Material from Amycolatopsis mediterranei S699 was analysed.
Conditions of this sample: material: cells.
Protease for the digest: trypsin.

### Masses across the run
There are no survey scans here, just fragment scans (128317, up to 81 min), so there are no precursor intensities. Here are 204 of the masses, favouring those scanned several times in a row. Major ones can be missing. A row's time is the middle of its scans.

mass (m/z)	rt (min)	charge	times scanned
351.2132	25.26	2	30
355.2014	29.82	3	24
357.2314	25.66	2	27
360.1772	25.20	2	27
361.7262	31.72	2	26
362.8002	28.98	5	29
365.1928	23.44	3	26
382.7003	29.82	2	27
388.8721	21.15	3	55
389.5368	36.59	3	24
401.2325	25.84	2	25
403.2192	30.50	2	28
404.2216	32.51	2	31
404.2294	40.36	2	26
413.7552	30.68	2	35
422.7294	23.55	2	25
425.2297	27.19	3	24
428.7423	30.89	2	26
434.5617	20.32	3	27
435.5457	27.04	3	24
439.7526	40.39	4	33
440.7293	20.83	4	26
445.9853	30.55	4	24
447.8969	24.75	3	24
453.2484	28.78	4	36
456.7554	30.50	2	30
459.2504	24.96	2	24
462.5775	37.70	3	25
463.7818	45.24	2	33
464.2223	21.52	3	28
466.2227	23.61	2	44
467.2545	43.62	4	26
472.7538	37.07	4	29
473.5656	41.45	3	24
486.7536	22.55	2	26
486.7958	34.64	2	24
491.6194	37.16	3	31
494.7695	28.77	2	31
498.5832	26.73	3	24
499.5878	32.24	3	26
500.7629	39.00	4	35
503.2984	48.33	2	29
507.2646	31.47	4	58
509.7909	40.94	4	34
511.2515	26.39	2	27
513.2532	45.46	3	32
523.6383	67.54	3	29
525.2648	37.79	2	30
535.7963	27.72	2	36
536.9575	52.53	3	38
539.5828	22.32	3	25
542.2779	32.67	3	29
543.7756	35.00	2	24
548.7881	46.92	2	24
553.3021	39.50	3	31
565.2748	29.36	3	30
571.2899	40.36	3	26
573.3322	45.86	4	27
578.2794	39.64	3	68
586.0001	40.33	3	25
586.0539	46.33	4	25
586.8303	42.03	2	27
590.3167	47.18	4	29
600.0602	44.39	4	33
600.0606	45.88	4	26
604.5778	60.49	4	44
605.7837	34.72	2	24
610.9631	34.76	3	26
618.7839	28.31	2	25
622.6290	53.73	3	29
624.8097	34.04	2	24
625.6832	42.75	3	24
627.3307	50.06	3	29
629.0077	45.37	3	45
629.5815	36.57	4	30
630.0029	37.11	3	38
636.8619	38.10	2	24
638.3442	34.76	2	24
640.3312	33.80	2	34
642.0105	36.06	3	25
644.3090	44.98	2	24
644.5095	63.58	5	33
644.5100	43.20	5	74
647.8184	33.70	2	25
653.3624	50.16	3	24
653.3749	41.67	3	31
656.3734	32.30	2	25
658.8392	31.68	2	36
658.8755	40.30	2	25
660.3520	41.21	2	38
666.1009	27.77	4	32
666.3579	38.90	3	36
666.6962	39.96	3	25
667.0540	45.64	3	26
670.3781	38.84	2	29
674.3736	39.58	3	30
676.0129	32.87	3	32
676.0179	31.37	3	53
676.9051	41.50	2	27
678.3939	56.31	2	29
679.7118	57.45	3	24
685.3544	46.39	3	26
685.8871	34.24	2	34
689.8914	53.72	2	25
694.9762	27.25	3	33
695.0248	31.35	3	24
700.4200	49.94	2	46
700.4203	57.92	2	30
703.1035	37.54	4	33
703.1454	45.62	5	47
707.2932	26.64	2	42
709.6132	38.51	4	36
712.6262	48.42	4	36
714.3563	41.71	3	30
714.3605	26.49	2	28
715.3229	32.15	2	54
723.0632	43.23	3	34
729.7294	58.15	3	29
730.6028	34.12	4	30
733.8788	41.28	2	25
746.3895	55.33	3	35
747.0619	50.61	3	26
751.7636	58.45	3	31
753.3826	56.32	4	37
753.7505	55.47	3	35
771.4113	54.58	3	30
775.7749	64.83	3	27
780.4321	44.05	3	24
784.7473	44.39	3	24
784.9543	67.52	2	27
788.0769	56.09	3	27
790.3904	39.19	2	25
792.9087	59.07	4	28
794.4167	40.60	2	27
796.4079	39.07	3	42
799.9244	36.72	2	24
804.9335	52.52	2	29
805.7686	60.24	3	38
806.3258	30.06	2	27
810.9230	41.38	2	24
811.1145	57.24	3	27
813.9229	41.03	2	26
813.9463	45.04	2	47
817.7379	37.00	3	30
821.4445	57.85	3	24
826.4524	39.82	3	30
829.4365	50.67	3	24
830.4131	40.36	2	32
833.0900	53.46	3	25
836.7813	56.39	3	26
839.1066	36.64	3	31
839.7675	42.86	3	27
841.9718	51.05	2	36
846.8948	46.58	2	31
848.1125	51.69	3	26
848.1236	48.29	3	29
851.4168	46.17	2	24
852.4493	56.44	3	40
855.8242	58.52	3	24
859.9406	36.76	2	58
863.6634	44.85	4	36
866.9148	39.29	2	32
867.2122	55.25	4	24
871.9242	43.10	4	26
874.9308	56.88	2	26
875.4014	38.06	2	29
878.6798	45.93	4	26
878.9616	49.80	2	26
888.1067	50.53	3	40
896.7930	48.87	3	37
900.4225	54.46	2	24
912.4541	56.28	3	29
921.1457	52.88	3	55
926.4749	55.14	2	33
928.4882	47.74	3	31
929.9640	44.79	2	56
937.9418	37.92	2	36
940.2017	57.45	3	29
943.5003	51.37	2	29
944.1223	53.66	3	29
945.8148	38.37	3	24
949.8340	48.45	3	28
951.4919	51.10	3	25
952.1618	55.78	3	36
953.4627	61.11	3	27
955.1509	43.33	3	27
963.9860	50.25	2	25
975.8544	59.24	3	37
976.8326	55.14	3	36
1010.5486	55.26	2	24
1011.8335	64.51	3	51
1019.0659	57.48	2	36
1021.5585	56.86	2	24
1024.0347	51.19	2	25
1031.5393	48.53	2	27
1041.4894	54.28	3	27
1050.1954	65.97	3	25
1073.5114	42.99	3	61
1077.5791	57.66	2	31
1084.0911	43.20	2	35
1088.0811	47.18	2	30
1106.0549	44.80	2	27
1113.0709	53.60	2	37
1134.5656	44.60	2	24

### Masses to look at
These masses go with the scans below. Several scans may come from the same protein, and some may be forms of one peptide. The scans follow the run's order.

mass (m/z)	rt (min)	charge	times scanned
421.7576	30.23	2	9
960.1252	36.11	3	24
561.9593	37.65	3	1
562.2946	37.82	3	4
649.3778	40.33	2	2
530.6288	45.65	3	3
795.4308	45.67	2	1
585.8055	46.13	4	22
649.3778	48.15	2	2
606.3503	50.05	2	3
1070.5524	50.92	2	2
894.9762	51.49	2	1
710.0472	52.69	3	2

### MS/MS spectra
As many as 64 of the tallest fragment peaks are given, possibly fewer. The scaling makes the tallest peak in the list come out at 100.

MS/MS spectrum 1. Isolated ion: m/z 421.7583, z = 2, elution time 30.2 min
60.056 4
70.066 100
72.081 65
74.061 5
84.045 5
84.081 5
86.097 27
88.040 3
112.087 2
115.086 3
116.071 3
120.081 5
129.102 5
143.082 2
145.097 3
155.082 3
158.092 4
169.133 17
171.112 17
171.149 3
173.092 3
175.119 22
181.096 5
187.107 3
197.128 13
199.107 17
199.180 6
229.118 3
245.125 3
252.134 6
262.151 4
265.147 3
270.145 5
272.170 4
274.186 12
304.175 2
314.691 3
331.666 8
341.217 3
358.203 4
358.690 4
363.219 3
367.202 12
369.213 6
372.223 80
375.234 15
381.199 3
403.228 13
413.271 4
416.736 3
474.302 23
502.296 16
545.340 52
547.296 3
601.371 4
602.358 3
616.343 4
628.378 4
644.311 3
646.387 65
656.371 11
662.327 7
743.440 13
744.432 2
Likeliest peptide: VPTAVLSR, 99%
From: Molybdenum cofactor biosynthesis protein B (RAM_43735, A0A9R0UDL0)
Fragment assignments:
  175.12 y1
  262.15 y2
  375.23 y3
  474.30 y4
  545.34 y5
  646.39 y6
  743.44 y7
  372.22 y7++
  197.13 b2
  369.21 b4
  158.09 y1-NH3
  245.13 y2-NH3
  628.38 y6-H2O
  314.69 y6-H2O++
  363.22 y7-H2O++
  169.13 a2
  341.22 a4
  145.10 internal TA-CO
  155.08 internal TA-H2O
  171.11 internal AV
  173.09 internal TA
  181.10 internal PT-H2O
  199.11 internal PT
  252.13 internal PTA-H2O
  270.15 internal PTA
  70.07 imm(P)
  72.08 imm(V)
  74.06 imm(T)
  86.10 imm(L/I)
  112.09 imm(R-NH3)

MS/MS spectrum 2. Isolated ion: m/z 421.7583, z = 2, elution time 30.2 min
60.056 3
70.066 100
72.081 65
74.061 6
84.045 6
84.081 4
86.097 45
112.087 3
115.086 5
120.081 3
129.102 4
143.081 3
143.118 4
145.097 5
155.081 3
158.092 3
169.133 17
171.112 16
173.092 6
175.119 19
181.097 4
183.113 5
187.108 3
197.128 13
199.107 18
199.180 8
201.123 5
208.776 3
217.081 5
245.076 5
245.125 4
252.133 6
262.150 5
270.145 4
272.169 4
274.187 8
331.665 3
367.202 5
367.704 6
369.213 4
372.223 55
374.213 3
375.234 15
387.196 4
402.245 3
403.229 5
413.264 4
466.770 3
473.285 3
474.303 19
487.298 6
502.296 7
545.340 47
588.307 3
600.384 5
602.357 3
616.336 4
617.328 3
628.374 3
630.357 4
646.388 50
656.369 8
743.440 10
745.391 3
The same precursor as scan 1 and at about the same time. Recurring here: scan 1's y1, y2, y3, y4, y5, y6, y7 and y7++.
Likeliest peptide: VPTAVLSR, 99%
From: Molybdenum cofactor biosynthesis protein B (RAM_43735, A0A9R0UDL0)
Fragment assignments:
  175.12 y1
  262.15 y2
  375.23 y3
  474.30 y4
  545.34 y5
  646.39 y6
  743.44 y7
  372.22 y7++
  197.13 b2
  369.21 b4
  158.09 y1-NH3
  245.13 y2-NH3
  628.37 y6-H2O
  169.13 a2
  143.12 internal AV-CO
  145.10 internal TA-CO
  155.08 internal TA-H2O
  171.11 internal AV
  173.09 internal TA
  181.10 internal PT-H2O
  183.11 internal LS-H2O
  199.11 internal PT
  201.12 internal LS
  252.13 internal PTA-H2O
  270.15 internal PTA
  70.07 imm(P)
  72.08 imm(V)
  74.06 imm(T)
  86.10 imm(L/I)
  112.09 imm(R-NH3)

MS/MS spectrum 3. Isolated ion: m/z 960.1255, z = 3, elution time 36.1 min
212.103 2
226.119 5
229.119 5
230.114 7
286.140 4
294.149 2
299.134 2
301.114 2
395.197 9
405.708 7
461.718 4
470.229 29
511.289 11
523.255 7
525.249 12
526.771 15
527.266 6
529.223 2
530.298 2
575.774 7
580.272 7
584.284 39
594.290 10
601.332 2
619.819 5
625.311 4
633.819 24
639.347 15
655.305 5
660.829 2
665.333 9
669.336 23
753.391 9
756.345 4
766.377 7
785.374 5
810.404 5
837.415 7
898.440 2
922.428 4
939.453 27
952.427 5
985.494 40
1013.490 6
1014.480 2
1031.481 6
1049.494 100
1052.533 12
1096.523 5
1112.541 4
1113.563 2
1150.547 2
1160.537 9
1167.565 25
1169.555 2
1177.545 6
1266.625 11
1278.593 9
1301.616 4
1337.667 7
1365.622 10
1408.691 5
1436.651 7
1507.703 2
Likeliest peptide: no confident match

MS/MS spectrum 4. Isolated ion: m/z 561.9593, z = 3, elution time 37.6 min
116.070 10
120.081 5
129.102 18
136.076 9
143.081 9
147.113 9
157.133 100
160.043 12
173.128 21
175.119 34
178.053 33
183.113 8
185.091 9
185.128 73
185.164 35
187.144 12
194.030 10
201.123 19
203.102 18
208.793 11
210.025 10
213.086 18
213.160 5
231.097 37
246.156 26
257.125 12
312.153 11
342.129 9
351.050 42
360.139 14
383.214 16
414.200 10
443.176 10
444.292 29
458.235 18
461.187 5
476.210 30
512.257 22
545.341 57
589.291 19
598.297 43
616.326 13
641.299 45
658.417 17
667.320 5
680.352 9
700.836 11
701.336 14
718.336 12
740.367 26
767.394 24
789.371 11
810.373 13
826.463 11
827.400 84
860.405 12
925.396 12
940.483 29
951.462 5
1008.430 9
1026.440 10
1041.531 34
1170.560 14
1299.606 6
Likeliest peptide: ALVTEETLSVEEHAR, 99%
From: Molybdenum cofactor biosynthesis protein B (RAM_43735, A0A9R0UDL0)
Fragment assignments:
  175.12 y1
  246.16 y2
  383.21 y3
  512.26 y4
  641.30 y5
  740.37 y6
  827.40 y7
  414.20 y7++
  940.48 y8
  1041.53 y9
  1299.61 y11
  700.84 y12++
  185.13 b2
  810.37 y7-NH3
  157.13 a2
  173.13 internal VT-CO
  183.11 internal VT-H2O
  185.16 internal LV-CO
  201.12 internal VT
  203.10 internal TE-CO
  213.09 internal TE-H2O
  213.16 internal LV
  231.10 internal TE
  342.13 internal TEE-H2O
  360.14 internal TEE
  461.19 internal TEET
  701.34 y12++ iso1
Looks chimeric with: KAESVTPLAAELGEDR, 3+, precursor 562.63. Ions: y4 476.21, y5 589.29, b6 616.33, y6 718.34, y7 789.37, b8 826.46, y8 860.41

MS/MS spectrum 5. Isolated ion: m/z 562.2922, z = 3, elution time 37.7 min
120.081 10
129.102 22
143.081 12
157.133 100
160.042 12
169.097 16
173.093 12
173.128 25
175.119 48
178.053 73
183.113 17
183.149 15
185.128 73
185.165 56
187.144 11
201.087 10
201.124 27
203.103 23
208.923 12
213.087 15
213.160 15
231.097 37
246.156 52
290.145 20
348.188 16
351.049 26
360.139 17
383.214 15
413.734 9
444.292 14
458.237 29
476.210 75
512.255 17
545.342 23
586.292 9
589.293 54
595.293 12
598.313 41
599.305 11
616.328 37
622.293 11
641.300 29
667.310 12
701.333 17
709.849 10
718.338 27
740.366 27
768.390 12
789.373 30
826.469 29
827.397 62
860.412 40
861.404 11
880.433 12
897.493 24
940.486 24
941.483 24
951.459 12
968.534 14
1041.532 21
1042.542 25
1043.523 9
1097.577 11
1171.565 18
Likeliest peptide: ALVTEETLSVEEHAR isolated at M+1, 99%
From: Molybdenum cofactor biosynthesis protein B (RAM_43735, A0A9R0UDL0)
Fragment assignments:
  175.12 y1
  246.16 y2
  383.21 y3
  512.26 y4
  641.30 y5
  740.37 y6
  827.40 y7
  940.49 y8
  1041.53 y9
  185.13 b2
  157.13 a2
  360.14 internal TEE
  941.48 y8 iso1
  1042.54 y9 iso1

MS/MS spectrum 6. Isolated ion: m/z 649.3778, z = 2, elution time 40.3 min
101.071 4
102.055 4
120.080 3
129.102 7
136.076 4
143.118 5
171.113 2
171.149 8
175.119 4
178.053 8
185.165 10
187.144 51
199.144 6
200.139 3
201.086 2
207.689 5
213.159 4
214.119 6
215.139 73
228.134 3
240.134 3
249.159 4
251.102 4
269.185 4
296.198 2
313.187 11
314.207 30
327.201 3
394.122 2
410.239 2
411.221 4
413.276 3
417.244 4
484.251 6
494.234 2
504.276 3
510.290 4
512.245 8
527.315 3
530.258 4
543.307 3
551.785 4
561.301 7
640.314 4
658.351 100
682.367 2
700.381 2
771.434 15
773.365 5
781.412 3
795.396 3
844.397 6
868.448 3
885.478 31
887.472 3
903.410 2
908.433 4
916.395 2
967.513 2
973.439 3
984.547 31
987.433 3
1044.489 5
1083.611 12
Likeliest peptide: TLVVNLPGSGGGVK, 99%
From: Molybdenum cofactor biosynthesis protein B (RAM_43735, A0A9R0UDL0)
Fragment assignments:
  417.24 y5
  504.28 y6
  561.30 y7
  658.35 y8
  771.43 y9
  885.48 y10
  984.55 y11
  1083.61 y12
  215.14 b2
  314.21 b3
  413.28 b4
  527.32 b5
  129.10 y1-H2O
  868.45 y10-NH3
  967.51 y11-NH3
  296.20 b3-H2O
  510.29 b5-NH3
  187.14 a2
  171.15 internal VV-CO
  185.17 internal LV-CO
  199.14 internal VV
  200.14 internal NL-CO
  213.16 internal LV
  214.12 internal VN
  228.13 internal NL
  313.19 internal VVN
  327.20 internal VNL

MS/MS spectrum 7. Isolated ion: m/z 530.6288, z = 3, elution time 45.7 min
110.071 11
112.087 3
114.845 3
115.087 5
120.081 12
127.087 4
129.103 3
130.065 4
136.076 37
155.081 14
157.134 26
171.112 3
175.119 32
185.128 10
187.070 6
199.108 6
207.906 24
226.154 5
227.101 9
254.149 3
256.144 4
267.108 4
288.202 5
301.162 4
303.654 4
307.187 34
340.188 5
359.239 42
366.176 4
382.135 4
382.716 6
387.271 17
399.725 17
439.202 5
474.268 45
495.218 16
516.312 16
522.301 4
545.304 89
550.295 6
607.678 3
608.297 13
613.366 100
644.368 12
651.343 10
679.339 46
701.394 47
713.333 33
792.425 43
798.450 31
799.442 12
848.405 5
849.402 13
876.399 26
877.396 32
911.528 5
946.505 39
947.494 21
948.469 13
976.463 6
Likeliest peptide: ALLDHELPGVADAIR, 99%
From: Molybdenum cofactor biosynthesis protein B (RAM_43735, A0A9R0UDL0)
Fragment assignments:
  175.12 y1
  288.20 y2
  359.24 y3
  474.27 y4
  545.30 y5
  644.37 y6
  701.39 y7
  798.45 y8
  399.73 y8++
  911.53 y9
  185.13 b2
  550.30 b5
  679.34 b6
  792.43 b7
  946.51 b9
  157.13 a2
  522.30 a5
  651.34 a6
  127.09 internal PG-CO
  155.08 internal PG
  171.11 internal VA
  187.07 internal AD
  254.15 internal PGV
  267.11 internal HE
  340.19 internal ELP
  366.18 internal LDH
  382.14 internal DHE
  495.22 internal LDHE
  110.07 imm(H)
  112.09 imm(R-NH3)
Looks chimeric with: GSRPWEYVPELVR, 3+, precursor 529.95. Ions: b3 301.16, y3 387.27, y4 516.31, y5 613.37, b6 713.33, b7 876.40

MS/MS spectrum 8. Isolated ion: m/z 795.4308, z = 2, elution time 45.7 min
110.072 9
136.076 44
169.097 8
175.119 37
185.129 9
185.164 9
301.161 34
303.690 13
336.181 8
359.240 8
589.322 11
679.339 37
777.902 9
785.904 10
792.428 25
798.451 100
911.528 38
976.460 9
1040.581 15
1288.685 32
Same neutral mass as scan 7, in a different charge state and at about the same time. Recurring here: scan 7's b2, b6, b7, y1, y3, y8 and y9.
Likeliest peptide: ALLDHELPGVADAIR, 90%
From: Molybdenum cofactor biosynthesis protein B (RAM_43735, A0A9R0UDL0)
Fragment assignments:
  175.12 y1
  359.24 y3
  798.45 y8
  911.53 y9
  1040.58 y10
  589.32 y11++
  185.13 b2
  679.34 b6
  792.43 b7
  110.07 imm(H)

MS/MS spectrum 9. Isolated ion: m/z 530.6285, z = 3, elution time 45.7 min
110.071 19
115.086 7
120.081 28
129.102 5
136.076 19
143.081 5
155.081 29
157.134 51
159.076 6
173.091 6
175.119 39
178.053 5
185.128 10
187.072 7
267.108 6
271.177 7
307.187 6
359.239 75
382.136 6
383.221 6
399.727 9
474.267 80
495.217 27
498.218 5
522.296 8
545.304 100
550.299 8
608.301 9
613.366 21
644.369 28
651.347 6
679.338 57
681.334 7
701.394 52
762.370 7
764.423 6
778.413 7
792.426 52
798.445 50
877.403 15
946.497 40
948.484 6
The same precursor as scan 7 and at about the same time. Shared peaks include scan 7's y1, y3, y4, y5, y6, y7, y8 and y8++.
Likeliest peptide: ALLDHELPGVADAIR, 99%
From: Molybdenum cofactor biosynthesis protein B (RAM_43735, A0A9R0UDL0)
Fragment assignments:
  175.12 y1
  359.24 y3
  474.27 y4
  545.30 y5
  644.37 y6
  701.39 y7
  798.45 y8
  399.73 y8++
  185.13 b2
  550.30 b5
  679.34 b6
  792.43 b7
  946.50 b9
  271.18 y2-NH3
  157.13 a2
  651.35 a6
  155.08 internal PG
  159.08 internal AD-CO
  187.07 internal AD
  267.11 internal HE
  382.14 internal DHE
  495.22 internal LDHE
  110.07 imm(H)

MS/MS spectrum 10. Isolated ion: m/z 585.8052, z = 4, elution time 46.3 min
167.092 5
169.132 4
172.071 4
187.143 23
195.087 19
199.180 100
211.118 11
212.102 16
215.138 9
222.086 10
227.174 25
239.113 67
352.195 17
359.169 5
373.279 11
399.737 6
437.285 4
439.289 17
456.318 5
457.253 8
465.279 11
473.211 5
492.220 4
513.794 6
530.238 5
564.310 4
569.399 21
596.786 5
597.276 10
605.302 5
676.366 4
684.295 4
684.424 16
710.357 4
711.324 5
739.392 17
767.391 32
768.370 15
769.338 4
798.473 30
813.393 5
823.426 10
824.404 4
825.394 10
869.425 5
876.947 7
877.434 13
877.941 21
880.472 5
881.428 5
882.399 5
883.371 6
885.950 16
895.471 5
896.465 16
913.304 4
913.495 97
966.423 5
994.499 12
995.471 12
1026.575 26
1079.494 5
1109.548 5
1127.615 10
Likeliest peptide: unknown

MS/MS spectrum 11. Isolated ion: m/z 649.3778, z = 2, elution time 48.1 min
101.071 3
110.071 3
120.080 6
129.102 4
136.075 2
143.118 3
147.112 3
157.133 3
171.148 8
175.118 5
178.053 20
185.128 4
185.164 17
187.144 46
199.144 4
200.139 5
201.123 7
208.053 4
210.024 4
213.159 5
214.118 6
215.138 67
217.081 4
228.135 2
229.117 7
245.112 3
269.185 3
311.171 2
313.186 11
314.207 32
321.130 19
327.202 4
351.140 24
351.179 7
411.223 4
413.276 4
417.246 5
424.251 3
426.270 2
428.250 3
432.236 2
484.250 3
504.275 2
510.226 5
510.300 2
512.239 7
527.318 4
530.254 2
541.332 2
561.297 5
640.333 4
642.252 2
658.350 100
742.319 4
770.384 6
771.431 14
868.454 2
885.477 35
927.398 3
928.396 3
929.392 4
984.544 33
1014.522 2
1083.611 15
The same precursor as scan 6, but 8 min later. The peaks in common include scan 6's y5, y6, y7, y8, y9, y10, y11 and y12.
Likeliest peptide: TLVVNLPGSGGGVK, 99%
From: Molybdenum cofactor biosynthesis protein B (RAM_43735, A0A9R0UDL0)
Fragment assignments:
  147.11 y1
  417.25 y5
  504.28 y6
  561.30 y7
  658.35 y8
  771.43 y9
  885.48 y10
  984.54 y11
  1083.61 y12
  215.14 b2
  314.21 b3
  413.28 b4
  527.32 b5
  129.10 y1-H2O
  640.33 y8-H2O
  868.45 y10-NH3
  187.14 a2
  171.15 internal VV-CO
  185.16 internal LV-CO
  199.14 internal VV
  200.14 internal NL-CO
  213.16 internal LV
  214.12 internal VN
  228.14 internal NL
  313.19 internal VVN
  327.20 internal VNL
  424.25 internal VNLP
  426.27 internal LVVN

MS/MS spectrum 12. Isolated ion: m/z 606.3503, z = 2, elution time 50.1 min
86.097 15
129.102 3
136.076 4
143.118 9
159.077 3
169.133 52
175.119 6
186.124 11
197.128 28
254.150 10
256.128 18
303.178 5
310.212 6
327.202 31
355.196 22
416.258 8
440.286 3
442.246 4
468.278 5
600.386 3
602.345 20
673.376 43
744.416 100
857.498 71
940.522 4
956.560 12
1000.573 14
Likeliest peptide: TGPVIAAWLAGR, 99%
From: Molybdenum cofactor biosynthesis protein B (RAM_43735, A0A9R0UDL0)
Fragment assignments:
  175.12 y1
  303.18 y3
  416.26 y4
  602.35 y5
  673.38 y6
  744.42 y7
  857.50 y8
  956.56 y9
  159.08 b2
  256.13 b3
  355.20 b4
  468.28 b5
  327.20 a4
  440.29 a5
  169.13 internal PV-CO
  197.13 internal PV
  254.15 internal GPV
  310.21 internal PVI
  442.25 internal IAAW
  86.10 imm(L/I)

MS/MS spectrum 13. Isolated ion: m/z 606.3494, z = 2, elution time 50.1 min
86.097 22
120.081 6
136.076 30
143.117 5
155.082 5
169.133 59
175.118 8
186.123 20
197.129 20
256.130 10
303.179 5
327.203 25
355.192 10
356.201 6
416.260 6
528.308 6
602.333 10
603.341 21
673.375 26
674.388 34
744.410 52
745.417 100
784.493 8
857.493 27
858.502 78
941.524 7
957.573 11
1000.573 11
The same precursor as scan 12 and at about the same time. The peaks in common include scan 12's b4, y1, y3, y4, y5, y6, y7 and y8.
Likeliest peptide: TGPVIAAWLAGR, 99%
From: Molybdenum cofactor biosynthesis protein B (RAM_43735, A0A9R0UDL0)
Fragment assignments:
  175.12 y1
  303.18 y3
  416.26 y4
  602.33 y5
  673.38 y6
  744.41 y7
  857.49 y8
  256.13 b3
  355.19 b4
  327.20 a4
  86.10 imm(L/I)

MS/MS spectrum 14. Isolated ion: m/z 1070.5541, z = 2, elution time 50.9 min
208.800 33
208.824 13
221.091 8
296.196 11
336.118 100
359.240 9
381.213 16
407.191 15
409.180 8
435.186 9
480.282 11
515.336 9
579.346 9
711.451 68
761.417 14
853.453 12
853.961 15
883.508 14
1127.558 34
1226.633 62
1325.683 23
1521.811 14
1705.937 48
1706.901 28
Likeliest peptide: GYDVPSPVVVEDGDPVGVALR, 99%
From: Molybdenum cofactor biosynthesis protein B (RAM_43735, A0A9R0UDL0)
Fragment assignments:
  359.24 y3
  515.34 y5
  711.45 y7
  883.51 y9
  1127.56 y11
  1226.63 y12
  1325.68 y13
  1521.81 y15
  761.42 y15++
  1705.94 y17
  853.45 y17++
  221.09 b2
  336.12 b3
  435.19 b4
  407.19 a4
  296.20 internal PVV
  381.21 internal VPSP
  480.28 internal PSPVV
  579.35 internal PSPVVV
  853.96 y17++ iso1

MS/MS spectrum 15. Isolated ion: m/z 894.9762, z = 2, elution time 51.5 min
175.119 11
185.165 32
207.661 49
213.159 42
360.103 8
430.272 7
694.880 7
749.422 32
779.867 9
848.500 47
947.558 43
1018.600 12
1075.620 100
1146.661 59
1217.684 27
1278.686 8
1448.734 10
Likeliest peptide: LVEDDAAGAVVTFAGVVR, 99%
From: Molybdenum cofactor biosynthesis protein B (RAM_43735, A0A9R0UDL0)
Fragment assignments:
  175.12 y1
  430.27 y4
  749.42 y7
  848.50 y8
  947.56 y9
  1018.60 y10
  1075.62 y11
  1146.66 y12
  1217.68 y13
  213.16 b2
  185.17 a2
  360.10 internal EDD

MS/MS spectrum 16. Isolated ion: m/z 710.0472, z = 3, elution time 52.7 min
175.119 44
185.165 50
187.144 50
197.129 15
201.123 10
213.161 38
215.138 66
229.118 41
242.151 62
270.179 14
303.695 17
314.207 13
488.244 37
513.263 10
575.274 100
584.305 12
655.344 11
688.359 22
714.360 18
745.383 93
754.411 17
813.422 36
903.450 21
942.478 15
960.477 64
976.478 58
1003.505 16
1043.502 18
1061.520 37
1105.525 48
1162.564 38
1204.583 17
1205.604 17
Likeliest peptide: GALADGVAVVLTTGGTGISPTDR, 99%
From: Molybdenum cofactor biosynthesis protein B (RAM_43735, A0A9R0UDL0)
Fragment assignments:
  175.12 y1
  488.24 y4
  575.27 y5
  688.36 y6
  745.38 y7
  903.45 y9
  960.48 y10
  1061.52 y11
  1162.56 y12
  242.15 b3
  584.31 b7
  655.34 b8
  754.41 b9
  942.48 y10-H2O
  1043.50 y11-H2O
  185.17 internal VL-CO
  187.14 internal LT-CO
  197.13 internal LT-H2O
  201.12 internal IS
  213.16 internal VL
  215.14 internal LT
  270.18 internal VAV
  314.21 internal VLT

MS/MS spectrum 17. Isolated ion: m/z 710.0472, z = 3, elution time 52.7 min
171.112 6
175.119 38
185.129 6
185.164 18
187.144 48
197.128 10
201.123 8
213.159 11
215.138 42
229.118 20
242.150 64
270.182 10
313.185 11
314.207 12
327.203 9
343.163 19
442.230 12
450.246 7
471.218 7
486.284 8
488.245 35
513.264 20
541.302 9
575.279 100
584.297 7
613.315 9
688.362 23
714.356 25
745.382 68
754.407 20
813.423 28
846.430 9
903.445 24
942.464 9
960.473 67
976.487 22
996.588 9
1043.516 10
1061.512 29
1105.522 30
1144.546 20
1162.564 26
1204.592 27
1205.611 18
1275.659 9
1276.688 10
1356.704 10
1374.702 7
Same precursor as scan 16 and at about the same time. Shared peaks include scan 16's y4, y5, y6, y7, y9, y10, y11 and y12.
Likeliest peptide: GALADGVAVVLTTGGTGISPTDR, 99%
From: Molybdenum cofactor biosynthesis protein B (RAM_43735, A0A9R0UDL0)
Fragment assignments:
  175.12 y1
  488.25 y4
  575.28 y5
  688.36 y6
  745.38 y7
  846.43 y8
  903.45 y9
  960.47 y10
  1061.51 y11
  1162.56 y12
  1275.66 y13
  1374.70 y14
  242.15 b3
  313.19 b4
  584.30 b7
  754.41 b9
  471.22 y4-NH3
  942.46 y10-H2O
  1043.52 y11-H2O
  1144.55 y12-H2O
  1356.70 y14-H2O
  171.11 internal VA
  185.13 internal AL
  185.16 internal VL-CO
  187.14 internal LT-CO
  197.13 internal LT-H2O
  201.12 internal IS
  213.16 internal VL
  215.14 internal LT
  270.18 internal VAV
  314.21 internal VLT
  327.20 internal GVAV
  343.16 internal ADGV

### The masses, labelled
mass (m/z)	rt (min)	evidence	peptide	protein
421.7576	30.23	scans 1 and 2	VPTAVLSR	Molybdenum cofactor biosynthesis protein B (A0A9R0UDL0)
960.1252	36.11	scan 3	not assigned	-
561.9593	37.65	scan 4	ALVTEETLSVEEHAR	Molybdenum cofactor biosynthesis protein B (A0A9R0UDL0)
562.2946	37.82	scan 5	ALVTEETLSVEEHAR isolated at M+1	Molybdenum cofactor biosynthesis protein B (A0A9R0UDL0)
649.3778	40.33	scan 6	TLVVNLPGSGGGVK	Molybdenum cofactor biosynthesis protein B (A0A9R0UDL0)
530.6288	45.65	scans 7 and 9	ALLDHELPGVADAIR	Molybdenum cofactor biosynthesis protein B (A0A9R0UDL0)
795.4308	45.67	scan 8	ALLDHELPGVADAIR	Molybdenum cofactor biosynthesis protein B (A0A9R0UDL0)
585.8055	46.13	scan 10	not assigned	-
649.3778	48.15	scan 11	TLVVNLPGSGGGVK	Molybdenum cofactor biosynthesis protein B (A0A9R0UDL0)
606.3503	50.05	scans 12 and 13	TGPVIAAWLAGR	Molybdenum cofactor biosynthesis protein B (A0A9R0UDL0)
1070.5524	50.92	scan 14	GYDVPSPVVVEDGDPVGVALR	Molybdenum cofactor biosynthesis protein B (A0A9R0UDL0)
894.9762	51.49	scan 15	LVEDDAAGAVVTFAGVVR	Molybdenum cofactor biosynthesis protein B (A0A9R0UDL0)
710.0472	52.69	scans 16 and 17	GALADGVAVVLTTGGTGISPTDR	Molybdenum cofactor biosynthesis protein B (A0A9R0UDL0)

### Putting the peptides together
- Scans 1, 2, 4, 5, 6, 7, 8, 9, 11, 12, 13, 14, 15, 16 and 17: 8 peptides of Molybdenum cofactor biosynthesis protein B (RAM_43735, A0A9R0UDL0). These scans cover residues 23-78, 85-99, 106-113, 122-135 and 172-204 of its 306 residues.